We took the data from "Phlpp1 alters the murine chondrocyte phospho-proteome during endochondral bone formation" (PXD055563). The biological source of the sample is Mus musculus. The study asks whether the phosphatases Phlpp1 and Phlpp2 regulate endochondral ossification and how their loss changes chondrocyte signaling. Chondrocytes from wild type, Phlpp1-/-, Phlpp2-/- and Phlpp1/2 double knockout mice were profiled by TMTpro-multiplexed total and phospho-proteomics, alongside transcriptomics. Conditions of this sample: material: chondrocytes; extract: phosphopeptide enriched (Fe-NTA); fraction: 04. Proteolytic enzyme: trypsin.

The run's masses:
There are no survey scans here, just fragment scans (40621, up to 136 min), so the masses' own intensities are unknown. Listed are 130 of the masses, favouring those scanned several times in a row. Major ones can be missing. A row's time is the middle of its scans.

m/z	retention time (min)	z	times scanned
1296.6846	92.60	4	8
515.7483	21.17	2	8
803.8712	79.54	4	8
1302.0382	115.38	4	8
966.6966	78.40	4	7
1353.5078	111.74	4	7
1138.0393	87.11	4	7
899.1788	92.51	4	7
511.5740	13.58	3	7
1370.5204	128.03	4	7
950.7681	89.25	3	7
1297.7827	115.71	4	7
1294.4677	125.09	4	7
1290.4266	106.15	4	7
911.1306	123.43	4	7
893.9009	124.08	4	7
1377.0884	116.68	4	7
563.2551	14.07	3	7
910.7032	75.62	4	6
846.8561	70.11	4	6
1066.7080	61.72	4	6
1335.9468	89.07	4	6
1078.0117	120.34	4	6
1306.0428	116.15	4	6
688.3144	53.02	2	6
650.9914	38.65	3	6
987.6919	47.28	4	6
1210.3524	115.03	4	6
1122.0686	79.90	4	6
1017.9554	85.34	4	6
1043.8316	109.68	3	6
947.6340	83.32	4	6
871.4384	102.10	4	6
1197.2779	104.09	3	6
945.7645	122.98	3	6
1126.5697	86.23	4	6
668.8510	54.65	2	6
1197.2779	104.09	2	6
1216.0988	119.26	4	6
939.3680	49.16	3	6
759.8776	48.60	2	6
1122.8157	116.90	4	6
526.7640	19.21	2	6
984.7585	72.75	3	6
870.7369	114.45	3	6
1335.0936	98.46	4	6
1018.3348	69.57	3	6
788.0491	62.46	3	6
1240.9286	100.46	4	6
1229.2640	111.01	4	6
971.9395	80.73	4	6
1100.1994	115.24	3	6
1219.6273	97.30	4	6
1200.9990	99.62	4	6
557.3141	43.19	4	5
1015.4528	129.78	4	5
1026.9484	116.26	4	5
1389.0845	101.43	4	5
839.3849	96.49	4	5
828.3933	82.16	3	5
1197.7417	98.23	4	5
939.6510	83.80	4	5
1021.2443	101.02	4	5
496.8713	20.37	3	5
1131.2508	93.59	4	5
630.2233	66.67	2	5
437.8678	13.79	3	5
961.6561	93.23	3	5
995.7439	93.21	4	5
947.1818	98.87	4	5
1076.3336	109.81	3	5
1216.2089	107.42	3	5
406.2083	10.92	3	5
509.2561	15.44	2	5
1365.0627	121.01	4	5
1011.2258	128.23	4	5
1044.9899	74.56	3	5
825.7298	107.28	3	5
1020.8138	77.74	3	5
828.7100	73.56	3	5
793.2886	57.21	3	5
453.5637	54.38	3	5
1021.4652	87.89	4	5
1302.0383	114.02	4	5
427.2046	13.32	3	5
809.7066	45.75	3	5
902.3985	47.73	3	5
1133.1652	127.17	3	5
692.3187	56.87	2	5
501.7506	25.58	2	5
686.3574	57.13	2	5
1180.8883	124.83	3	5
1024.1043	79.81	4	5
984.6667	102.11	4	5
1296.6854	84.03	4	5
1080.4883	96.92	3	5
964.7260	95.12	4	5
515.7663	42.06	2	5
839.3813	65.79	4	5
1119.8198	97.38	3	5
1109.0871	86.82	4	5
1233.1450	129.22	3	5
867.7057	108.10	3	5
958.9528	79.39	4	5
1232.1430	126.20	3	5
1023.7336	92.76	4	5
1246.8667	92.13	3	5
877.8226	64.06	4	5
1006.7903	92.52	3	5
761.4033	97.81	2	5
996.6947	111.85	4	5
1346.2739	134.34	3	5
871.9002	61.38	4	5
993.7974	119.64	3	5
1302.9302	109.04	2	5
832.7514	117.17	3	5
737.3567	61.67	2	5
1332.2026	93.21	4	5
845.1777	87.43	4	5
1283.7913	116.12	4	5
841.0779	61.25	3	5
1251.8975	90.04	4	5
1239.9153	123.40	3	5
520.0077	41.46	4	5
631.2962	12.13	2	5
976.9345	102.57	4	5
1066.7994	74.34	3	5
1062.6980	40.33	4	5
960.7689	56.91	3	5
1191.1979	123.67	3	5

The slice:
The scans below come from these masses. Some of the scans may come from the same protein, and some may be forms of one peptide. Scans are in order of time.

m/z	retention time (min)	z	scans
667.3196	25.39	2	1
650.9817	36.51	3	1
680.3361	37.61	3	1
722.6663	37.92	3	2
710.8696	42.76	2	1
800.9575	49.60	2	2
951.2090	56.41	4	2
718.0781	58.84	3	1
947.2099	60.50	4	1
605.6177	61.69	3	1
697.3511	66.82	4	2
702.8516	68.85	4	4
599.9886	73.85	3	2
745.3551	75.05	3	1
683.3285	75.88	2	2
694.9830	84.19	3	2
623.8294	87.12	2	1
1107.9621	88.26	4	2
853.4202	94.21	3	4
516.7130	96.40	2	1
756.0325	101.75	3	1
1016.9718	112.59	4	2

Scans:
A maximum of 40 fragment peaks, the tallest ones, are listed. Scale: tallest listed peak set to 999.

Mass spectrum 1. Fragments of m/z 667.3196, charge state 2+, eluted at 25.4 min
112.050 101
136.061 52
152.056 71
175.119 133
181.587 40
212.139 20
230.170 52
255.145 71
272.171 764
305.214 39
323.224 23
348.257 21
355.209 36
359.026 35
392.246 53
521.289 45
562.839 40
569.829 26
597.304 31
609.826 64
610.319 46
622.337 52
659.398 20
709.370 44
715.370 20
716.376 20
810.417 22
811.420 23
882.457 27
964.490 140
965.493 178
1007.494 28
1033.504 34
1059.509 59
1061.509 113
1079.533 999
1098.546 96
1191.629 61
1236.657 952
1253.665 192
Match: [TMTpro]-SETSTAT[Phospho]PR
Certainty: firm
Protein: Axin-1 (Axin1, O35625)
Fragment ions:
112.050 101 ?
136.061 52 ?
152.056 71 ?
175.119 133 y1
181.587 40 ?
212.139 20 ?
230.170 52 ?
255.145 71 y2-NH3
272.171 764 y2
305.214 39 tag ion
323.224 23 ?
348.257 21 ?
355.209 36 y3-H3PO4
359.026 35 ?
392.246 53 b1
521.289 45 b2
562.839 40 ?
569.829 26 ?
597.304 31 ?
609.826 64 ?
610.319 46 ?
622.337 52 b3
659.398 20 ?
709.370 44 b4
715.370 20 y7-H3PO4
716.376 20 ?
810.417 22 b5
811.420 23 b5+i
882.457 27 ?
964.490 140 b7-H3PO4
965.493 178 ?
1007.494 28 ?
1033.504 34 ?
1059.509 59 ?
1061.509 113 ?
1079.533 999 ?
1098.546 96 ?
1191.629 61 ?
1236.657 952 ?
1253.665 192 ?

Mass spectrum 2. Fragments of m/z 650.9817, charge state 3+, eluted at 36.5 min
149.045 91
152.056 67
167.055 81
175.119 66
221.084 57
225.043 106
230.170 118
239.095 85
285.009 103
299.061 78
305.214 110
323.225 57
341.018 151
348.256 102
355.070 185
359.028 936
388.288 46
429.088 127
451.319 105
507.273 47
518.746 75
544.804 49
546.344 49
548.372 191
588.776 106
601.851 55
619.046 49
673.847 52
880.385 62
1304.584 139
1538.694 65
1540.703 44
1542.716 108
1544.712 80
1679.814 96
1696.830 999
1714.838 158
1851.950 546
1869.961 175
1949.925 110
Match: [TMTpro]-SDEEDRAS[Phospho]EPK[TMTpro]
Certainty: good
Protein: Zinc finger CCCH domain-containing protein 18 (Zc3h18, Q0P678)
Fragment ions:
149.045 91 ?
152.056 67 ?
167.055 81 ?
175.119 66 ?
221.084 57 ?
225.043 106 ?
230.170 118 ?
239.095 85 ?
285.009 103 ?
299.061 78 ?
305.214 110 tag ion
323.225 57 ?
341.018 151 ?
348.256 102 ?
355.070 185 ?
359.028 936 ?
388.288 46 ?
429.088 127 ?
451.319 105 y1
507.273 47 b2
518.746 75 b6²⁺
544.804 49 y7-H3PO4²⁺
546.344 49 ?
548.372 191 y2
588.776 106 b8-H3PO4²⁺
601.851 55 ?
619.046 49 ?
673.847 52 y9-H3PO4²⁺
880.385 62 b5
1304.584 139 ?
1538.694 65 ?
1540.703 44 ?
1542.716 108 ?
1544.712 80 ?
1679.814 96 ?
1696.830 999 ?
1714.838 158 ?
1851.950 546 ?
1869.961 175 ?
1949.925 110 ?

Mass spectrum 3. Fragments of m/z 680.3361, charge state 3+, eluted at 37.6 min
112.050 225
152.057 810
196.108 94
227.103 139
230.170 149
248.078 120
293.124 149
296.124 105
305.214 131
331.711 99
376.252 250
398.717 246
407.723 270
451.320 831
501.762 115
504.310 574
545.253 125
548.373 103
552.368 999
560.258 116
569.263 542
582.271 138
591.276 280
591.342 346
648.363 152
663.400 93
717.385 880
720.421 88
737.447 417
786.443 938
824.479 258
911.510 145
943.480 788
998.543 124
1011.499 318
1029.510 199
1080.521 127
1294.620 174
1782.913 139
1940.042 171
Match: [TMTpro]-AQSGS[Phospho]PESSSGQTK[TMTpro]
Certainty: firm
Protein: Transcriptional-regulating factor 1 (Trerf1, Q8BXJ2)
Fragment ions:
112.050 225 ?
152.057 810 ?
196.108 94 ?
227.103 139 PE internal
230.170 149 ?
248.078 120 ?
293.124 149 ?
296.124 105 ?
305.214 131 tag ion
331.711 99 y3-H2O²⁺
376.252 250 b1
398.717 246 ?
407.723 270 ?
451.320 831 y1
501.762 115 ?
504.310 574 b2
545.253 125 ?
548.373 103 ?
552.368 999 y2
560.258 116 ?
569.263 542 ?
582.271 138 ?
591.276 280 ?
591.342 346 b3
648.363 152 b4
663.400 93 y3-NH3
717.385 880 b5-H3PO4
720.421 88 y4-NH3
737.447 417 y4
786.443 938 ?
824.479 258 y5
911.510 145 y6
943.480 788 b7-H3PO4
998.543 124 y7
1011.499 318 ?
1029.510 199 ?
1080.521 127 ?
1294.620 174 ?
1782.913 139 ?
1940.042 171 ?

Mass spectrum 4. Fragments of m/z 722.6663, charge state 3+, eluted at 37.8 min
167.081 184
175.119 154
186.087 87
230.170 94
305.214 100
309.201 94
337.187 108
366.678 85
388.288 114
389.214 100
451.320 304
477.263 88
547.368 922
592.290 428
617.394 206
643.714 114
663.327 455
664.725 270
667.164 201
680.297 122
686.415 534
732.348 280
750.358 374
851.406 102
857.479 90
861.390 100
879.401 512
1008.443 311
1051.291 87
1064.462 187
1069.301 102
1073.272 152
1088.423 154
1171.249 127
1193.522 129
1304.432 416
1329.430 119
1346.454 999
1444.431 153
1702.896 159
Match: [TMTpro]-GDDASEEGQNGSS[Phospho]PK[TMTpro]
Certainty: firm
Protein: Alpha-adducin (Add1, Q9QYC0)
Fragment ions:
167.081 184 ?
175.119 154 ?
186.087 87 ?
230.170 94 ?
305.214 100 tag ion
309.201 94 y3-H3PO4²⁺
337.187 108 ?
366.678 85 ?
388.288 114 ?
389.214 100 ?
451.320 304 y1
477.263 88 b2
547.368 922 ?
592.290 428 b3
617.394 206 y3-H3PO4
643.714 114 ?
663.327 455 b4
664.725 270 ?
667.164 201 ?
680.297 122 ?
686.415 534 ?
732.348 280 b5-H2O
750.358 374 b5
851.406 102 a6
857.479 90 ?
861.390 100 b6-H2O
879.401 512 b6
1008.443 311 b7
1051.291 87 ?
1064.462 187 ?
1069.301 102 ?
1073.272 152 ?
1088.423 154 ?
1171.249 127 ?
1193.522 129 b9
1304.432 416 ?
1329.430 119 ?
1346.454 999 ?
1444.431 153 ?
1702.896 159 ?

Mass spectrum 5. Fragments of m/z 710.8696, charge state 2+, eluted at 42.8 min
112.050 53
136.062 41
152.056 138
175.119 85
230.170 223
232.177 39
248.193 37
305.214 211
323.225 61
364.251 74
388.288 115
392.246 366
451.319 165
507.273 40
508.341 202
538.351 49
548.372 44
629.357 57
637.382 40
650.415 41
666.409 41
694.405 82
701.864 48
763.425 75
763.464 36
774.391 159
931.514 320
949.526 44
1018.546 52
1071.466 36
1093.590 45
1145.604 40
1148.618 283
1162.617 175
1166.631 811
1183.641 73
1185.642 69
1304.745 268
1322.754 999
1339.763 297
Match: [TMTpro]-SPAS[Phospho]GEGK[TMTpro]
Certainty: firm
Protein: Lariat debranching enzyme (Dbr1, Q923B1)
Fragment ions:
112.050 53 ?
136.062 41 ?
152.056 138 ?
175.119 85 ?
230.170 223 ?
232.177 39 ?
248.193 37 ?
305.214 211 tag ion
323.225 61 ?
364.251 74 a1
388.288 115 ?
392.246 366 b1
451.319 165 y1
507.273 40 ?
508.341 202 y2
538.351 49 ?
548.372 44 ?
629.357 57 b4-H3PO4
637.382 40 y3
650.415 41 ?
666.409 41 ?
694.405 82 y4
701.864 48 prec-H2O²⁺
763.425 75 y5-H3PO4
763.464 36 ?
774.391 159 ?
931.514 320 y7-H3PO4
949.526 44 ?
1018.546 52 ?
1071.466 36 ?
1093.590 45 ?
1145.604 40 ?
1148.618 283 ?
1162.617 175 ?
1166.631 811 ?
1183.641 73 ?
1185.642 69 ?
1304.745 268 ?
1322.754 999 ?
1339.763 297 ?

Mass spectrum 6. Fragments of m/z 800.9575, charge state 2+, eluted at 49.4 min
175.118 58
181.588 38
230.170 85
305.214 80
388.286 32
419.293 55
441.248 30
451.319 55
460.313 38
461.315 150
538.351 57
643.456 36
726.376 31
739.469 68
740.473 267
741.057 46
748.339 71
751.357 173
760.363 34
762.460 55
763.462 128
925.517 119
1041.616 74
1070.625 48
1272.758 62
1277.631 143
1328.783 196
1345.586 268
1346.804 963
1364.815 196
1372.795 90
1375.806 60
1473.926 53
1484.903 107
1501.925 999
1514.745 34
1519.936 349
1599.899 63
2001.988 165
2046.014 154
Match: [TMTpro]-RPLS[Phospho]PQSK[TMTpro]
Certainty: good
Protein: Zinc finger CCCH domain-containing protein 18 (Zc3h18, Q0P678)
Fragment ions:
175.118 58 ?
181.588 38 ?
230.170 85 ?
305.214 80 tag ion
388.286 32 ?
419.293 55 ?
441.248 30 ?
451.319 55 y1
460.313 38 ?
461.315 150 b1
538.351 57 y2
643.456 36 a3
726.376 31 ?
739.469 68 ?
740.473 267 b4-H3PO4
741.057 46 ?
748.339 71 ?
751.357 173 ?
760.363 34 ?
762.460 55 ?
763.462 128 y4
925.517 119 ?
1041.616 74 ?
1070.625 48 ?
1272.758 62 ?
1277.631 143 ?
1328.783 196 ?
1345.586 268 ?
1346.804 963 ?
1364.815 196 ?
1372.795 90 ?
1375.806 60 ?
1473.926 53 ?
1484.903 107 ?
1501.925 999 ?
1514.745 34 ?
1519.936 349 ?
1599.899 63 ?
2001.988 165 ?
2046.014 154 ?

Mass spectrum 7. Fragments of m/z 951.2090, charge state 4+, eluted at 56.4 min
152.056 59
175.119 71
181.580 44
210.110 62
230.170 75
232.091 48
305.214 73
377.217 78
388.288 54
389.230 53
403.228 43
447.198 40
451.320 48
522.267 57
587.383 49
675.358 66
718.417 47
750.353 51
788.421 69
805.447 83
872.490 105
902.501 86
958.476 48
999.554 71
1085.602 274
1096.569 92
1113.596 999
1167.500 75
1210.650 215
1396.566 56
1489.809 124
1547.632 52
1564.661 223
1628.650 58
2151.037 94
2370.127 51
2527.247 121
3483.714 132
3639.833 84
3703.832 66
Match: [TMTpro]-RQESPPNPPIS[Phospho]PGK[TMTpro]PAN[Deamidated]DTNSNNNM[Oxidation]TYR
Certainty: speculative
Runners-up: [TMTpro]-RQESPPNPPIS[Phospho]PGK[TMTpro]PANDTNSNNN[Deamidated]M[Oxidation]TYR, speculative; [TMTpro]-RQESPPNPPIS[Phospho]PGK[TMTpro]PANDTNSNN[Deamidated]NM[Oxidation]TYR, speculative; [TMTpro]-RQESPPNPPIS[Phospho]PGK[TMTpro]PANDTNSN[Deamidated]NNM[Oxidation]TYR, speculative
Protein: Activating transcription factor 7-interacting protein 1 (Atf7ip, Q7TT18), if the peptide is right
Fragment ions, assuming the first:
152.056 59 ?
175.119 71 y1
181.580 44 ?
210.110 62 ?
230.170 75 ?
232.091 48 ?
305.214 73 tag ion
377.217 78 ?
388.288 54 ?
389.230 53 ?
403.228 43 b4²⁺
447.198 40 ?
451.320 48 ?
522.267 57 y4-CH4SO
587.383 49 PGK[TMTpro] internal
675.358 66 ?
718.417 47 b3
750.353 51 y6-CH4SO
788.421 69 b4-NH3
805.447 83 b4
872.490 105 ?
902.501 86 b5
958.476 48 ?
999.554 71 b6
1085.602 274 a7
1096.569 92 b7-NH3
1113.596 999 b7
1167.500 75 ?
1210.650 215 b8
1396.566 56 y12-CH4SO
1489.809 124 b11-H3PO4
1547.632 52 ?
1564.661 223 y14-CH4SO
1628.650 58 y14
2151.037 94 y17-CH4SO
2370.127 51 ?
2527.247 121 ?
3483.714 132 ?
3639.833 84 ?
3703.832 66 ?

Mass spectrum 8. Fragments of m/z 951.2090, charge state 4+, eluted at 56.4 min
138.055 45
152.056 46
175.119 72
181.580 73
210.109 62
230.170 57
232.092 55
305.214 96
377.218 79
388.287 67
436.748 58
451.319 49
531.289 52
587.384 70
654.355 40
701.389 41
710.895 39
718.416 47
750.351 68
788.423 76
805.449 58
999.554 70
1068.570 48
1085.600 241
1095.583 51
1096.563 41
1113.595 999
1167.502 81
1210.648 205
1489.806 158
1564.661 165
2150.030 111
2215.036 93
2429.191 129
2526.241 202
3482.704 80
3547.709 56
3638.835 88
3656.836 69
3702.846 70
Match: [TMTpro]-RQESPPNPPIS[Phospho]PGK[TMTpro]PAN[Deamidated]DTNSNNNM[Oxidation]TYR
Certainty: speculative
Runners-up: [TMTpro]-RQESPPNPPIS[Phospho]PGK[TMTpro]PANDTNSNNN[Deamidated]M[Oxidation]TYR, speculative; [TMTpro]-RQESPPNPPIS[Phospho]PGK[TMTpro]PANDTNSNN[Deamidated]NM[Oxidation]TYR, speculative; [TMTpro]-RQESPPNPPIS[Phospho]PGK[TMTpro]PANDTNSN[Deamidated]NNM[Oxidation]TYR, speculative
Protein: Activating transcription factor 7-interacting protein 1 (Atf7ip, Q7TT18), if the peptide is right
Fragment ions, assuming the first:
138.055 45 ?
152.056 46 ?
175.119 72 y1
181.580 73 ?
210.109 62 ?
230.170 57 ?
232.092 55 ?
305.214 96 tag ion
377.218 79 ?
388.287 67 ?
436.748 58 ?
451.319 49 ?
531.289 52 ?
587.384 70 PGK[TMTpro] internal
654.355 40 b9²⁺
701.389 41 b3-NH3
710.895 39 b10²⁺
718.416 47 b3
750.351 68 y6-CH4SO
788.423 76 b4-NH3
805.449 58 b4
999.554 70 b6
1068.570 48 ?
1085.600 241 a7
1095.583 51 b7-H2O
1096.563 41 b7-NH3
1113.595 999 b7
1167.502 81 ?
1210.648 205 b8
1489.806 158 b11-H3PO4
1564.661 165 y14-CH4SO
2150.030 111 ?
2215.036 93 y17
2429.191 129 ?
2526.241 202 ?
3482.704 80 ?
3547.709 56 ?
3638.835 88 ?
3656.836 69 ?
3702.846 70 ?

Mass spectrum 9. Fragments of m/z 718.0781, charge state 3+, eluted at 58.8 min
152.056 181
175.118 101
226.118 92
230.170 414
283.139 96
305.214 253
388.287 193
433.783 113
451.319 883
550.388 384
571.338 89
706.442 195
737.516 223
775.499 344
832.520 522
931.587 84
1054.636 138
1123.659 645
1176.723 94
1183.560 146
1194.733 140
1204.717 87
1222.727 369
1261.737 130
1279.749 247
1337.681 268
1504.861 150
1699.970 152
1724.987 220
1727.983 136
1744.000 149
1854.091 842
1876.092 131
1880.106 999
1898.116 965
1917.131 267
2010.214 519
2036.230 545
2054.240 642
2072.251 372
Match: [TMTpro]-K[TMTpro]ESTS[Phospho]VGPQVK[TMTpro]
Certainty: good
Runners-up: [TMTpro]-K[TMTpro]ES[Phospho]TSVGPQVK[TMTpro], speculative
Protein: Zinc finger CCCH domain-containing protein 18 (Zc3h18, Q0P678)
Fragment ions, assuming the first:
152.056 181 ?
175.118 101 ?
226.118 92 ?
230.170 414 ?
283.139 96 GPQ internal
305.214 253 tag ion
388.287 193 ?
433.783 113 b2²⁺
451.319 883 y1
550.388 384 y2
571.338 89 ?
706.442 195 ?
737.516 223 b1
775.499 344 y4
832.520 522 y5
931.587 84 y6
1054.636 138 b4
1123.659 645 b5-H3PO4
1176.723 94 ?
1183.560 146 ?
1194.733 140 ?
1204.717 87 ?
1222.727 369 b6-H3PO4
1261.737 130 ?
1279.749 247 b7-H3PO4
1337.681 268 ?
1504.861 150 b9-H3PO4
1699.970 152 ?
1724.987 220 ?
1727.983 136 ?
1744.000 149 ?
1854.091 842 ?
1876.092 131 ?
1880.106 999 ?
1898.116 965 ?
1917.131 267 ?
2010.214 519 ?
2036.230 545 ?
2054.240 642 ?
2072.251 372 ?

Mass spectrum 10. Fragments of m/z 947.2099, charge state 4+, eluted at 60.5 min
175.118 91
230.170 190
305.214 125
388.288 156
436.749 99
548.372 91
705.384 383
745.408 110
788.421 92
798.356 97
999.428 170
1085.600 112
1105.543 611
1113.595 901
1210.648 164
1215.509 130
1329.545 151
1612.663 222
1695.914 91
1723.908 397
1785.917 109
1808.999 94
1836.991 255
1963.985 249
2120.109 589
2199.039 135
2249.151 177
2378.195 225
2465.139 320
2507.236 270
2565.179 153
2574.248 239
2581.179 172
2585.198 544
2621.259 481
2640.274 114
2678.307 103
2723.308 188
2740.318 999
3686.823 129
Match: [TMTpro]-RQESPPNPPIS[Phospho]PGK[TMTpro]PANDTN[Deamidated]SNNNMTYR
Certainty: tentative
Runners-up: [TMTpro]-RQESPPNPPIS[Phospho]PGK[TMTpro]PAN[Deamidated]DTNSNNNMTYR, tentative
Protein: Activating transcription factor 7-interacting protein 1 (Atf7ip, Q7TT18)
Fragment ions, assuming the first:
175.118 91 y1
230.170 190 ?
305.214 125 tag ion
388.288 156 ?
436.749 99 ?
548.372 91 ?
705.384 383 ?
745.408 110 b11-H3PO4²⁺
788.421 92 b4-NH3
798.356 97 y6
999.428 170 y8
1085.600 112 a7
1105.543 611 ?
1113.595 901 b7
1210.648 164 b8
1215.509 130 y10
1329.545 151 ?
1612.663 222 y14
1695.914 91 ?
1723.908 397 ?
1785.917 109 ?
1808.999 94 ?
1836.991 255 ?
1963.985 249 ?
2120.109 589 ?
2199.039 135 y17
2249.151 177 ?
2378.195 225 ?
2465.139 320 ?
2507.236 270 ?
2565.179 153 ?
2574.248 239 ?
2581.179 172 ?
2585.198 544 ?
2621.259 481 ?
2640.274 114 ?
2678.307 103 ?
2723.308 188 ?
2740.318 999 ?
3686.823 129 ?

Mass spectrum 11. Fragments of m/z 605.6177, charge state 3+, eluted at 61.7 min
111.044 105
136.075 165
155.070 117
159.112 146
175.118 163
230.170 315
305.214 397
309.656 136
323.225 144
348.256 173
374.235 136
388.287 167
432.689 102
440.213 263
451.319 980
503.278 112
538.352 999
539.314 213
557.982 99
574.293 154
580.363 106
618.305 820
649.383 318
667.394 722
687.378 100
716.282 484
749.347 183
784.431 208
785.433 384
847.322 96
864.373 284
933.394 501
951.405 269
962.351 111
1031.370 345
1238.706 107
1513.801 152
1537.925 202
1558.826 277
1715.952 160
Match: [TMTpro]-S[Phospho]EDMDSVESK[TMTpro]
Certainty: firm
Protein: Activating transcription factor 7-interacting protein 1 (Atf7ip, Q7TT18)
Fragment ions:
111.044 105 ?
136.075 165 ?
155.070 117 ?
159.112 146 ?
175.118 163 ?
230.170 315 ?
305.214 397 tag ion
309.656 136 ?
323.225 144 ?
348.256 173 ?
374.235 136 ?
388.287 167 ?
432.689 102 ?
440.213 263 ?
451.319 980 y1
503.278 112 b2-H3PO4
538.352 999 y2
539.314 213 ?
557.982 99 ?
574.293 154 ?
580.363 106 ?
618.305 820 b3-H3PO4
649.383 318 y3-H2O
667.394 722 y3
687.378 100 ?
716.282 484 b3
749.347 183 b4-H3PO4
784.431 208 ?
785.433 384 ?
847.322 96 b4
864.373 284 b5-H3PO4
933.394 501 ?
951.405 269 b6-H3PO4
962.351 111 b5
1031.370 345 b6-H2O
1238.706 107 ?
1513.801 152 ?
1537.925 202 ?
1558.826 277 ?
1715.952 160 ?

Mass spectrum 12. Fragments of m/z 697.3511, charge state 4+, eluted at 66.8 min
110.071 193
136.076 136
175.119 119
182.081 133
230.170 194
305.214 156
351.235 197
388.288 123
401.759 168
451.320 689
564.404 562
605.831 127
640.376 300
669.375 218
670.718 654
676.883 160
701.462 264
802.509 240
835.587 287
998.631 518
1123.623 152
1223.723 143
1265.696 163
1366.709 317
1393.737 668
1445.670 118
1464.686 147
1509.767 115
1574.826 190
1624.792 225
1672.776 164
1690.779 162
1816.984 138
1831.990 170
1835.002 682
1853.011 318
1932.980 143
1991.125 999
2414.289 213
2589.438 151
Match: [TMTpro]-SDDSK[TMTpro]S[Phospho]SS[Phospho]PEPVTHLK[TMTpro]
Certainty: speculative
Runners-up: [TMTpro]-S[Phospho]DDSK[TMTpro]SSS[Phospho]PEPVTHLK[TMTpro], speculative; [TMTpro]-SDDSK[TMTpro]S[Phospho]S[Phospho]SPEPVTHLK[TMTpro], speculative; [TMTpro]-SDDS[Phospho]K[TMTpro]SSS[Phospho]PEPVTHLK[TMTpro], speculative
Protein: Rho GTPase-activating protein 1 (Arhgap1, Q5FWK3), if the peptide is right
Fragment ions, assuming the first:
110.071 193 imm. H
136.076 136 ?
175.119 119 ?
182.081 133 ?
230.170 194 ?
305.214 156 tag ion
351.235 197 y3²⁺
388.288 123 ?
401.759 168 y4²⁺
451.320 689 y1
564.404 562 y2
605.831 127 b6-H3PO4²⁺
640.376 300 ?
669.375 218 ?
670.718 654 ?
676.883 160 ?
701.462 264 y3
802.509 240 y4
835.587 287 ?
998.631 518 y6
1123.623 152 b5-H2O
1223.723 143 ?
1265.696 163 ?
1366.709 317 ?
1393.737 668 ?
1445.670 118 ?
1464.686 147 b8-H3PO4
1509.767 115 ?
1574.826 190 ?
1624.792 225 ?
1672.776 164 ?
1690.779 162 b10-H3PO4
1816.984 138 ?
1831.990 170 ?
1835.002 682 ?
1853.011 318 ?
1932.980 143 ?
1991.125 999 ?
2414.289 213 ?
2589.438 151 ?

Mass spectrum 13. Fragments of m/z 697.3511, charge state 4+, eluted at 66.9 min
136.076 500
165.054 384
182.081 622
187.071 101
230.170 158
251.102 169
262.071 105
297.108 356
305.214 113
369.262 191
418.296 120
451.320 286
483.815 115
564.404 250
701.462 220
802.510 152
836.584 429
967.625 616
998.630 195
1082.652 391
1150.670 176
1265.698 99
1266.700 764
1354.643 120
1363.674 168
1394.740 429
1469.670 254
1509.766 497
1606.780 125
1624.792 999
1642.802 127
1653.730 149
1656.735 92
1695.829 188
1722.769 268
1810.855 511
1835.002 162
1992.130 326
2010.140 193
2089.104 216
Match: [TMTpro]-SDDS[Phospho]K[TMTpro]SSS[Phospho]PEPVTHLK[TMTpro]
Certainty: speculative
Runners-up: [TMTpro]-SDDSK[TMTpro]SS[Phospho]S[Phospho]PEPVTHLK[TMTpro], speculative; [TMTpro]-SDDSK[TMTpro]S[Phospho]SS[Phospho]PEPVTHLK[TMTpro], speculative; [TMTpro]-S[Phospho]DDSK[TMTpro]SSS[Phospho]PEPVTHLK[TMTpro], speculative
Protein: Rho GTPase-activating protein 1 (Arhgap1, Q5FWK3), if the peptide is right
Fragment ions, assuming the first:
136.076 500 ?
165.054 384 ?
182.081 622 ?
187.071 101 ?
230.170 158 ?
251.102 169 ?
262.071 105 ?
297.108 356 ?
305.214 113 tag ion
369.262 191 ?
418.296 120 ?
451.320 286 y1
483.815 115 ?
564.404 250 y2
701.462 220 y3
802.510 152 y4
836.584 429 ?
967.625 616 ?
998.630 195 y6
1082.652 391 ?
1150.670 176 ?
1265.698 99 ?
1266.700 764 ?
1354.643 120 ?
1363.674 168 ?
1394.740 429 ?
1469.670 254 ?
1509.766 497 ?
1606.780 125 ?
1624.792 999 ?
1642.802 127 ?
1653.730 149 ?
1656.735 92 ?
1695.829 188 ?
1722.769 268 ?
1810.855 511 ?
1835.002 162 ?
1992.130 326 ?
2010.140 193 ?
2089.104 216 ?

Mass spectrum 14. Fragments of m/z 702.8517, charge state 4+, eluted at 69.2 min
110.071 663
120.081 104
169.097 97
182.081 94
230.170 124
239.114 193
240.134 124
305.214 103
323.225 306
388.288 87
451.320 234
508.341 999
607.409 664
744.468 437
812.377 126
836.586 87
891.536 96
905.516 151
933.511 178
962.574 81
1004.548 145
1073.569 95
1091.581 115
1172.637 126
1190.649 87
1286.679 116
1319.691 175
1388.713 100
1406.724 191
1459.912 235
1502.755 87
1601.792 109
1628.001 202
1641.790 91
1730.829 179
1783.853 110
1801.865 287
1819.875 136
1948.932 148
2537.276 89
Match: [TMTpro]-HTFSGVASVESSS[Phospho]GEAFHVGK[TMTpro]
Certainty: fair
Runners-up: [TMTpro]-HTFSGVASVESS[Phospho]SGEAFHVGK[TMTpro], speculative; [TMTpro]-HTFSGVASVES[Phospho]SSGEAFHVGK[TMTpro], speculative
Protein: Alpha-2-HS-glycoprotein (AHSG, P12763, Bos taurus), a common contaminant
Fragment ions, assuming the first:
110.071 663 imm. H
120.081 104 imm. F
169.097 97 ?
182.081 94 ?
230.170 124 ?
239.114 193 ?
240.134 124 ?
305.214 103 tag ion
323.225 306 ?
388.288 87 ?
451.320 234 y1
508.341 999 y2
607.409 664 y3
744.468 437 y4
812.377 126 ?
836.586 87 ?
891.536 96 y5
905.516 151 a6
933.511 178 b6
962.574 81 y6
1004.548 145 b7
1073.569 95 b8-H2O
1091.581 115 b8
1172.637 126 b9-H2O
1190.649 87 b9
1286.679 116 ?
1319.691 175 b10
1388.713 100 b11-H2O
1406.724 191 b11
1459.912 235 ?
1502.755 87 ?
1601.792 109 ?
1628.001 202 ?
1641.790 91 ?
1730.829 179 ?
1783.853 110 ?
1801.865 287 ?
1819.875 136 b16-H3PO4
1948.932 148 ?
2537.276 89 ?

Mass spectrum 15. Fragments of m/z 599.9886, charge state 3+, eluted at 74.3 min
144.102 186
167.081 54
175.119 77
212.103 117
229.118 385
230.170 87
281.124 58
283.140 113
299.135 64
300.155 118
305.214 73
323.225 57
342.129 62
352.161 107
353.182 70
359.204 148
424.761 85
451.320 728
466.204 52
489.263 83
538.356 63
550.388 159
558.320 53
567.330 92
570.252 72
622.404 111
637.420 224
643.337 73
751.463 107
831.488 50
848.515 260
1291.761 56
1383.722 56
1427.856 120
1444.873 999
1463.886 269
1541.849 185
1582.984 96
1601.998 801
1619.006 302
Match: [TMTpro]-K[TMTpro]LGVS[Phospho]VS[Phospho]PSR
Certainty: good
Protein: Zinc finger CCCH domain-containing protein 18 (Zc3h18, Q0P678)
Fragment ions:
144.102 186 ?
167.081 54 ?
175.119 77 y1
212.103 117 ?
229.118 385 ?
230.170 87 ?
281.124 58 ?
283.140 113 ?
299.135 64 ?
300.155 118 ?
305.214 73 tag ion
323.225 57 ?
342.129 62 ?
352.161 107 ?
353.182 70 ?
359.204 148 y3
424.761 85 ?
451.320 728 ?
466.204 52 ?
489.263 83 ?
538.356 63 b5-H3PO4²⁺
550.388 159 ?
558.320 53 ?
567.330 92 prec-H3PO4³⁺
570.252 72 ?
622.404 111 ?
637.420 224 ?
643.337 73 ?
751.463 107 ?
831.488 50 ?
848.515 260 ?
1291.761 56 ?
1383.722 56 ?
1427.856 120 ?
1444.873 999 ?
1463.886 269 ?
1541.849 185 ?
1582.984 96 ?
1601.998 801 ?
1619.006 302 ?

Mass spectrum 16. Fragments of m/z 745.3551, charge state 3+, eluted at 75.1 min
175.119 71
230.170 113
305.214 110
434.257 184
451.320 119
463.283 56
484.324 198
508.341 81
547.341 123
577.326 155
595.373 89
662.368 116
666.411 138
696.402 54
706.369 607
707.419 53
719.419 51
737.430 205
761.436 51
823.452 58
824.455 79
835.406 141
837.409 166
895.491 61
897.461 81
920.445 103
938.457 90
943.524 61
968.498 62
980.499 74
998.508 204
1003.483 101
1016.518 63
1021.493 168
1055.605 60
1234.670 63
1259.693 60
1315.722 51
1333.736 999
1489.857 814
Match: [TMTpro]-SANEMTTVTC[Carbamidomethyl]PSS[Phospho]PVLR
Certainty: good
Runners-up: [TMTpro]-SANEMTTVTC[Carbamidomethyl]PS[Phospho]SPVLR, speculative
Protein: Microcephalin (Mcph1, Q7TT79)
Fragment ions, assuming the first:
175.119 71 y1
230.170 113 ?
305.214 110 tag ion
434.257 184 ?
451.320 119 ?
463.283 56 b2
484.324 198 y4
508.341 81 ?
547.341 123 ?
577.326 155 b3
595.373 89 ?
662.368 116 ?
666.411 138 ?
696.402 54 ?
706.369 607 b4
707.419 53 ?
719.419 51 ?
737.430 205 y7-H3PO4
761.436 51 ?
823.452 58 ?
824.455 79 ?
835.406 141 y7
837.409 166 b5
895.491 61 ?
897.461 81 y8-H3PO4
920.445 103 b6-H2O
938.457 90 b6
943.524 61 ?
968.498 62 ?
980.499 74 ?
998.508 204 y9-H3PO4
1003.483 101 ?
1016.518 63 ?
1021.493 168 b7-H2O
1055.605 60 ?
1234.670 63 ?
1259.693 60 ?
1315.722 51 ?
1333.736 999 ?
1489.857 814 ?

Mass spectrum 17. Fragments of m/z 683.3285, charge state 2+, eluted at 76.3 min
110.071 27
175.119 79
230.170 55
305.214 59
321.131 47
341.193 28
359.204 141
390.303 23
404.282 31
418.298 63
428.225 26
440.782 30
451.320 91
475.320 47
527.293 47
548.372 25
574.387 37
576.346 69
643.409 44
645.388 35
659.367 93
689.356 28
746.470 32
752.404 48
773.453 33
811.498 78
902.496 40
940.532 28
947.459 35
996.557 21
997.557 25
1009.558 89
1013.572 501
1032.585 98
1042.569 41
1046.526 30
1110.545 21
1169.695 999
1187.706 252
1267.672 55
Match: [TMTpro]-LGVS[Phospho]VS[Phospho]PSR
Certainty: firm
Protein: Zinc finger CCCH domain-containing protein 18 (Zc3h18, Q0P678)
Fragment ions:
110.071 27 ?
175.119 79 y1
230.170 55 ?
305.214 59 tag ion
321.131 47 ?
341.193 28 y3-H2O
359.204 141 y3
390.303 23 a1
404.282 31 ?
418.298 63 b1
428.225 26 y4-H3PO4
440.782 30 ?
451.320 91 ?
475.320 47 b2
527.293 47 y5-H3PO4
548.372 25 ?
574.387 37 b3
576.346 69 ?
643.409 44 b4-H3PO4
645.388 35 ?
659.367 93 ?
689.356 28 ?
746.470 32 ?
752.404 48 ?
773.453 33 ?
811.498 78 ?
902.496 40 ?
940.532 28 ?
947.459 35 ?
996.557 21 ?
997.557 25 ?
1009.558 89 ?
1013.572 501 ?
1032.585 98 ?
1042.569 41 ?
1046.526 30 ?
1110.545 21 ?
1169.695 999 ?
1187.706 252 ?
1267.672 55 ?

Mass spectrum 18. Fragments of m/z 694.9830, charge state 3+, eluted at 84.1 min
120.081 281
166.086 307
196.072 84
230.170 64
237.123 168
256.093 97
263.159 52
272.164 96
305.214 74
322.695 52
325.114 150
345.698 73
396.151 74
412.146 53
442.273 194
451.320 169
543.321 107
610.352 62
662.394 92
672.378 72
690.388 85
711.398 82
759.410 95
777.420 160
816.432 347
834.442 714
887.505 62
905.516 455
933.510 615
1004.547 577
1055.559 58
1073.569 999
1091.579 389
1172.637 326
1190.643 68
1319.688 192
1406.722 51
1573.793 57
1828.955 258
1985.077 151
Match: [TMTpro]-HTFSGVASVESSS[Phospho]GEAF
Certainty: tentative
Runners-up: [TMTpro]-HTFSGVASVESS[Phospho]SGEAF, tentative; [TMTpro]-HTFSGVASVES[Phospho]SSGEAF, speculative
Protein: Alpha-2-HS-glycoprotein (AHSG, P12763, Bos taurus), a common contaminant
Fragment ions, assuming the first:
120.081 281 imm. F
166.086 307 y1
196.072 84 ?
230.170 64 ?
237.123 168 y2
256.093 97 ?
263.159 52 b2-H2O²⁺
272.164 96 b2²⁺
305.214 74 tag ion
322.695 52 ?
325.114 150 ?
345.698 73 b3²⁺
396.151 74 ?
412.146 53 ?
442.273 194 b1
451.320 169 ?
543.321 107 b2
610.352 62 ?
662.394 92 a3
672.378 72 b3-H2O
690.388 85 b3
711.398 82 ?
759.410 95 b4-H2O
777.420 160 b4
816.432 347 b5-H2O
834.442 714 b5
887.505 62 ?
905.516 455 a6
933.510 615 b6
1004.547 577 b7
1055.559 58 ?
1073.569 999 b8-H2O
1091.579 389 b8
1172.637 326 b9-H2O
1190.643 68 b9
1319.688 192 b10
1406.722 51 b11
1573.793 57 ?
1828.955 258 ?
1985.077 151 ?

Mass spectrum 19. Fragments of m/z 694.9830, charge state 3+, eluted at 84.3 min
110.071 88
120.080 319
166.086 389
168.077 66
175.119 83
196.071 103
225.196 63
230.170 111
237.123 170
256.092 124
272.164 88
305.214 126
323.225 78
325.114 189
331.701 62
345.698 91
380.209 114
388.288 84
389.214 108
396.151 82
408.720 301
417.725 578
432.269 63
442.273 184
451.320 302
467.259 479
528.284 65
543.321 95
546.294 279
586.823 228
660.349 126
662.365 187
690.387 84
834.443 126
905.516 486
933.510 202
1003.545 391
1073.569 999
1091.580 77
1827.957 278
Match: [TMTpro]-HTFSGVASVESSS[Phospho]GEAF
Certainty: speculative
Runners-up: [TMTpro]-HTFSGVASVESS[Phospho]SGEAF, speculative; [TMTpro]-HTFSGVASVES[Phospho]SSGEAF, speculative
Protein: Alpha-2-HS-glycoprotein (AHSG, P12763, Bos taurus), a common contaminant
Fragment ions, assuming the first:
110.071 88 imm. H
120.080 319 imm. F
166.086 389 y1
168.077 66 ?
175.119 83 ?
196.071 103 ?
225.196 63 ?
230.170 111 ?
237.123 170 y2
256.092 124 ?
272.164 88 b2²⁺
305.214 126 tag ion
323.225 78 ?
325.114 189 ?
331.701 62 ?
345.698 91 b3²⁺
380.209 114 b4-H2O²⁺
388.288 84 ?
389.214 108 b4²⁺
396.151 82 ?
408.720 301 b5-H2O²⁺
417.725 578 b5²⁺
432.269 63 ?
442.273 184 b1
451.320 302 ?
467.259 479 b6²⁺
528.284 65 ?
543.321 95 b2
546.294 279 b8²⁺
586.823 228 b9-H2O²⁺
660.349 126 b10²⁺
662.365 187 ?
690.387 84 b3
834.443 126 b5
905.516 486 a6
933.510 202 b6
1003.545 391 ?
1073.569 999 b8-H2O
1091.580 77 b8
1827.957 278 ?

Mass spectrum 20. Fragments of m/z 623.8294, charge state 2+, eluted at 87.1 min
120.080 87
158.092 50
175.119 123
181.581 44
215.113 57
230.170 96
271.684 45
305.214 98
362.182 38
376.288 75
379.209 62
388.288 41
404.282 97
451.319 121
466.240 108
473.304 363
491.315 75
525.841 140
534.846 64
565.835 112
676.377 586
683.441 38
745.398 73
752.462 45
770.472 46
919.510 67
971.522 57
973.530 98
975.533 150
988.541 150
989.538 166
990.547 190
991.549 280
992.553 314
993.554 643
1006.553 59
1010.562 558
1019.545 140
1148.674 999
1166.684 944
Match: [TMTpro]-VS[Phospho]PLSFGR
Certainty: firm
Protein: Caveolae-associated protein 2 (Cavin2, Q63918)
Fragment ions:
120.080 87 imm. F
158.092 50 y1-NH3
175.119 123 y1
181.581 44 ?
215.113 57 y2-NH3
230.170 96 ?
271.684 45 ?
305.214 98 tag ion
362.182 38 y3-NH3
376.288 75 a1
379.209 62 y3
388.288 41 ?
404.282 97 b1
451.319 121 ?
466.240 108 y4
473.304 363 b2-H3PO4
491.315 75 ?
525.841 140 ?
534.846 64 ?
565.835 112 ?
676.377 586 y6
683.441 38 b4-H3PO4
745.398 73 y7-H3PO4
752.462 45 ?
770.472 46 b5-H3PO4
919.510 67 ?
971.522 57 ?
973.530 98 ?
975.533 150 ?
988.541 150 ?
989.538 166 ?
990.547 190 ?
991.549 280 ?
992.553 314 ?
993.554 643 ?
1006.553 59 ?
1010.562 558 ?
1019.545 140 ?
1148.674 999 ?
1166.684 944 ?

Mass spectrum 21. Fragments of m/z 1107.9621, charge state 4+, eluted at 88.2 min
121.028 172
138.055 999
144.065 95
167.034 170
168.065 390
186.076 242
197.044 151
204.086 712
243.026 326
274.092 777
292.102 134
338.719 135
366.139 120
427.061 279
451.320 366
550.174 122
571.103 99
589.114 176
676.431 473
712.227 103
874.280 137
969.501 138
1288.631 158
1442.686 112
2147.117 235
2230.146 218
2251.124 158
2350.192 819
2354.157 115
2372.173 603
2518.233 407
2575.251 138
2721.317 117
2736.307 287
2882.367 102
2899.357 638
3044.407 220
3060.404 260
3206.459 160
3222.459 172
Match: not identified

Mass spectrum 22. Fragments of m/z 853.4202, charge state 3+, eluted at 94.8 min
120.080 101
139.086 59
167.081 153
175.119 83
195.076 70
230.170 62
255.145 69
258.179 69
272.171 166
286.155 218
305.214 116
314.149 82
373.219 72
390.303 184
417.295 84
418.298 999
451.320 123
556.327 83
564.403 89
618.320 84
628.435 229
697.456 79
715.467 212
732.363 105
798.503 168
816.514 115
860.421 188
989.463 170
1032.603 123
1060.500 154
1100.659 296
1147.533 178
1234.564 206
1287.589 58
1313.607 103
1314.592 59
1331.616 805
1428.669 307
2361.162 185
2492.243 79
Match: [TMTpro]-IPISTFS[Phospho]PPSSAEQNSSATPR
Certainty: firm
Protein: Activating transcription factor 7-interacting protein 1 (Atf7ip, Q7TT18)
Fragment ions:
120.080 101 imm. F
139.086 59 ?
167.081 153 ?
175.119 83 y1
195.076 70 ?
230.170 62 ?
255.145 69 y2-NH3
258.179 69 ?
272.171 166 y2
286.155 218 ?
305.214 116 tag ion
314.149 82 ?
373.219 72 y3
390.303 184 a1
417.295 84 ?
418.298 999 b1
451.320 123 ?
556.327 83 ?
564.403 89 ?
618.320 84 y6
628.435 229 b3
697.456 79 b4-H2O
715.467 212 b4
732.363 105 y7
798.503 168 b5-H2O
816.514 115 b5
860.421 188 y8
989.463 170 y9
1032.603 123 b7-H3PO4
1060.500 154 y10
1100.659 296 ?
1147.533 178 y11
1234.564 206 y12
1287.589 58 ?
1313.607 103 y13-H2O
1314.592 59 y13-NH3
1331.616 805 y13
1428.669 307 y14
2361.162 185 ?
2492.243 79 ?

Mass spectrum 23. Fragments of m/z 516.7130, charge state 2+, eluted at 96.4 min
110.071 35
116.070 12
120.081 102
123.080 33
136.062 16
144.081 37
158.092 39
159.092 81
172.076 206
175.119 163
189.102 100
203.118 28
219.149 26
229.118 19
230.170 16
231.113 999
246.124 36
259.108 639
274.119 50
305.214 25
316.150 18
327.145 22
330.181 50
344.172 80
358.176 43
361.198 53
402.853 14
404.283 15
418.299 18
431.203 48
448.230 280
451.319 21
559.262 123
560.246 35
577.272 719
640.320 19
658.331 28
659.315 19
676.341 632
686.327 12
Match: [Acetyl]-S[Phospho]FVESWR
Certainty: firm
Protein: ADP-ribosylation factor-like protein 6-interacting protein 6 (Arl6ip6, Q8BH07)
Fragment ions:
110.071 35 ?
116.070 12 ?
120.081 102 imm. F
123.080 33 ?
136.062 16 ?
144.081 37 ?
158.092 39 y1-NH3
159.092 81 imm. W
172.076 206 ?
175.119 163 y1
189.102 100 ?
203.118 28 ?
219.149 26 ?
229.118 19 VE internal
230.170 16 ?
231.113 999 ?
246.124 36 SW-CO internal
259.108 639 b2-H3PO4
274.119 50 SW internal
305.214 25 ?
316.150 18 VES internal
327.145 22 ?
330.181 50 ?
344.172 80 y2-NH3
358.176 43 b3-H3PO4
361.198 53 y2
402.853 14 ?
404.283 15 ?
418.299 18 ?
431.203 48 y3-NH3
448.230 280 y3
451.319 21 ?
559.262 123 y4-H2O
560.246 35 y4-NH3
577.272 719 y4
640.320 19 ?
658.331 28 y5-H2O
659.315 19 y5-NH3
676.341 632 y5
686.327 12 ?

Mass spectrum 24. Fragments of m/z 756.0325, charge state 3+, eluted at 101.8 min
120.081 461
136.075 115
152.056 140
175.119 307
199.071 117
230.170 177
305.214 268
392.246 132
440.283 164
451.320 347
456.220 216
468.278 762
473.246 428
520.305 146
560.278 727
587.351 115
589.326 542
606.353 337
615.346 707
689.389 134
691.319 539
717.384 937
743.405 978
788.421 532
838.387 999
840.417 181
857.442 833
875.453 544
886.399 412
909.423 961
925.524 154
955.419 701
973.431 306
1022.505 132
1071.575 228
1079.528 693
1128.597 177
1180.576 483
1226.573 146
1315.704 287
Match: [TMTpro]-SQS[Phospho]QASLTGLAFMSPSNR
Certainty: firm
Protein: Cingulin (Cgn, P59242)
Fragment ions:
120.081 461 imm. F
136.075 115 ?
152.056 140 ?
175.119 307 y1
199.071 117 ?
230.170 177 ?
305.214 268 tag ion
392.246 132 b1
440.283 164 ?
451.320 347 ?
456.220 216 y4-NH3
468.278 762 ?
473.246 428 y4
520.305 146 b2
560.278 727 y5
587.351 115 ?
589.326 542 b3-H3PO4
606.353 337 ?
615.346 707 ?
689.389 134 ?
691.319 539 y6
717.384 937 b4-H3PO4
743.405 978 ?
788.421 532 b5-H3PO4
838.387 999 y7
840.417 181 ?
857.442 833 ?
875.453 544 b6-H3PO4
886.399 412 b5
909.423 961 y8
925.524 154 ?
955.419 701 b6-H2O
973.431 306 b6
1022.505 132 y9
1071.575 228 ?
1079.528 693 y10
1128.597 177 ?
1180.576 483 y11
1226.573 146 b9-H2O
1315.704 287 ?

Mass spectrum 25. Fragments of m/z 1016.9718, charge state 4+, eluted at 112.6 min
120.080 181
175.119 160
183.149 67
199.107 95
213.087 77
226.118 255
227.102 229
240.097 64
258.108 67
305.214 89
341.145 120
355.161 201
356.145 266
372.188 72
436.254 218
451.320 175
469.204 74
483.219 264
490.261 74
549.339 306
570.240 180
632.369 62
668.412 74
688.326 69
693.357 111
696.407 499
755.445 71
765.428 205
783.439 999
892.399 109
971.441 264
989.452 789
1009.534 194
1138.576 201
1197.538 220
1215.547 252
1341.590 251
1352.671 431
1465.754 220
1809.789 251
Match: [TMTpro]-MLFSPEEVDLPQEQPLPDQQGS[Phospho]PEPGEESLSDR
Certainty: good
Protein: Prolyl 3-hydroxylase 1 (P3h1, Q3V1T4)
Fragment ions:
120.080 181 imm. F
175.119 160 y1
183.149 67 ?
199.107 95 PE-CO internal
213.087 77 PD internal
226.118 255 PQ internal
227.102 229 PE internal
240.097 64 QE-H2O internal
258.108 67 QE internal
305.214 89 tag ion
341.145 120 PDQ internal
355.161 201 PQE internal
356.145 266 PEE internal
372.188 72 ?
436.254 218 b1
451.320 175 ?
469.204 74 PDQQ internal
483.219 264 PQEQ internal
490.261 74 y4
549.339 306 b2
570.240 180 PEEVD internal
632.369 62 ?
668.412 74 a3
688.326 69 y6-H2O
693.357 111 PQEQPL internal
696.407 499 b3
755.445 71 a4
765.428 205 b4-H2O
783.439 999 b4
892.399 109 y8
971.441 264 y9-H2O
989.452 789 y9
1009.534 194 b6
1138.576 201 b7
1197.538 220 y11-H2O
1215.547 252 y11
1341.590 251 y13-H3PO4
1352.671 431 b9
1465.754 220 b10
1809.789 251 y17-H3PO4

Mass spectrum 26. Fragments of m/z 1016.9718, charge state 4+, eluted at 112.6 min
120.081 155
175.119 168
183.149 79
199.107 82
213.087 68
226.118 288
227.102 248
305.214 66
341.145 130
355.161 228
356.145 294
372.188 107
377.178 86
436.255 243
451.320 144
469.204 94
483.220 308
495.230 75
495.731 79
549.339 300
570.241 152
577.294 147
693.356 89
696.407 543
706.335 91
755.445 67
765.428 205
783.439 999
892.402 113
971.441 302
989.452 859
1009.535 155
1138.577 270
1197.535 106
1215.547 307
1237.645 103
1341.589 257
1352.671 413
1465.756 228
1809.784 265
Same precursor as scan 25 and at about the same time. Recurring here: scan 25's b6, b7, b9, b10, y1, y8, y9 and y11.
Match: [TMTpro]-MLFSPEEVDLPQEQPLPDQQGS[Phospho]PEPGEESLSDR
Certainty: firm
Protein: Prolyl 3-hydroxylase 1 (P3h1, Q3V1T4)
Fragment ions:
120.081 155 imm. F
175.119 168 y1
183.149 79 ?
199.107 82 PE-CO internal
213.087 68 PD internal
226.118 288 PQ internal
227.102 248 PE internal
305.214 66 tag ion
341.145 130 PDQ internal
355.161 228 PQE internal
356.145 294 PEE internal
372.188 107 ?
377.178 86 y3
436.255 243 b1
451.320 144 ?
469.204 94 PDQQ internal
483.220 308 PQEQ internal
495.230 75 y9²⁺
495.731 79 y9²⁺+i
549.339 300 b2
570.241 152 PEEVD internal
577.294 147 y5
693.356 89 PQEQPL internal
696.407 543 b3
706.335 91 y6
755.445 67 a4
765.428 205 b4-H2O
783.439 999 b4
892.402 113 y8
971.441 302 y9-H2O
989.452 859 y9
1009.535 155 b6
1138.577 270 b7
1197.535 106 y11-H2O
1215.547 307 y11
1237.645 103 b8
1341.589 257 y13-H3PO4
1352.671 413 b9
1465.756 228 b10
1809.784 265 y17-H3PO4

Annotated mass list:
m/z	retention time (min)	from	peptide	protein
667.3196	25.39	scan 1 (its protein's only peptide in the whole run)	[TMTpro]-SETSTAT[Phospho]PR	Axin1 (rests on one peptide)
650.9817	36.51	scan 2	[TMTpro]-SDEEDRAS[Phospho]EPK[TMTpro]	Zc3h18
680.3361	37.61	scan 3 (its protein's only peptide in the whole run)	[TMTpro]-AQSGS[Phospho]PESSSGQTK[TMTpro]	Trerf1 (rests on one peptide)
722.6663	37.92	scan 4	[TMTpro]-GDDASEEGQNGSS[Phospho]PK[TMTpro]	Add1
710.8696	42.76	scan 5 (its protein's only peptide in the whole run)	[TMTpro]-SPAS[Phospho]GEGK[TMTpro]	Dbr1 (rests on one peptide)
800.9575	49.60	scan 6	[TMTpro]-RPLS[Phospho]PQSK[TMTpro]	Zc3h18
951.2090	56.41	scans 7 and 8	[TMTpro]-RQESPPNPPIS[Phospho]PGK[TMTpro]PAN[Deamidated]DTNSNNNM[Oxidation]TYR (only a guess)	Atf7ip, if the peptide is right
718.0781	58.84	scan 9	[TMTpro]-K[TMTpro]ESTS[Phospho]VGPQVK[TMTpro] (site uncertain)	Zc3h18
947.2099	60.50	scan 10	[TMTpro]-RQESPPNPPIS[Phospho]PGK[TMTpro]PANDTN[Deamidated]SNNNMTYR (uncertain)	Atf7ip
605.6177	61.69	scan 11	[TMTpro]-S[Phospho]EDMDSVESK[TMTpro]	Atf7ip
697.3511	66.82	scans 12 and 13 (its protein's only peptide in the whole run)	[TMTpro]-SDDSK[TMTpro]S[Phospho]SS[Phospho]PEPVTHLK[TMTpro] (only a guess)	Arhgap1, if the peptide is right (rests on one peptide)
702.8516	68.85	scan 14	[TMTpro]-HTFSGVASVESSS[Phospho]GEAFHVGK[TMTpro] (site uncertain)	AHSG of Bos taurus, a contaminant
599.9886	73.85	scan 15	[TMTpro]-K[TMTpro]LGVS[Phospho]VS[Phospho]PSR	Zc3h18
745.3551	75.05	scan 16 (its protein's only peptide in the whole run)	[TMTpro]-SANEMTTVTC[Carbamidomethyl]PSS[Phospho]PVLR (site uncertain)	Mcph1 (rests on one peptide)
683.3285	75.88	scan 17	[TMTpro]-LGVS[Phospho]VS[Phospho]PSR	Zc3h18
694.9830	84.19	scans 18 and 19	[TMTpro]-HTFSGVASVESSS[Phospho]GEAF (site uncertain)	AHSG of Bos taurus, a contaminant
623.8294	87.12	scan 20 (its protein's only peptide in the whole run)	[TMTpro]-VS[Phospho]PLSFGR	Cavin2 (rests on one peptide)
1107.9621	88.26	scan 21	unknown	-
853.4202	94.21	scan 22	[TMTpro]-IPISTFS[Phospho]PPSSAEQNSSATPR	Atf7ip
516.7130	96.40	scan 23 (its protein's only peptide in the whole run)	[Acetyl]-S[Phospho]FVESWR	Arl6ip6 (rests on one peptide)
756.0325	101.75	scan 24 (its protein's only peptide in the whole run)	[TMTpro]-SQS[Phospho]QASLTGLAFMSPSNR	Cgn (rests on one peptide)
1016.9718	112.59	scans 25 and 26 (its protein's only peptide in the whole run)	[TMTpro]-MLFSPEEVDLPQEQPLPDQQGS[Phospho]PEPGEESLSDR	P3h1 (rests on one peptide)

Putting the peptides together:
- Scans 2, 6, 9, 15 and 17: 5 peptides of Zinc finger CCCH domain-containing protein 18 (Zc3h18, Q0P678). These scans cover residues 64-74, 496-506, 524-533 and 885-892 of its 948 residues.
- Scans 10, 11 and 22: 3 peptides of Activating transcription factor 7-interacting protein 1 (Atf7ip, Q7TT18). These scans cover residues 593-602, 697-724 and 945-965 of its 1306 residues. Scans 7 and 8 may belong here too.
- Scans 14, 18 and 19: 2 peptides of Alpha-2-HS-glycoprotein (AHSG, P12763, Bos taurus), a common contaminant. These scans cover residues 313-333 of its 359 residues.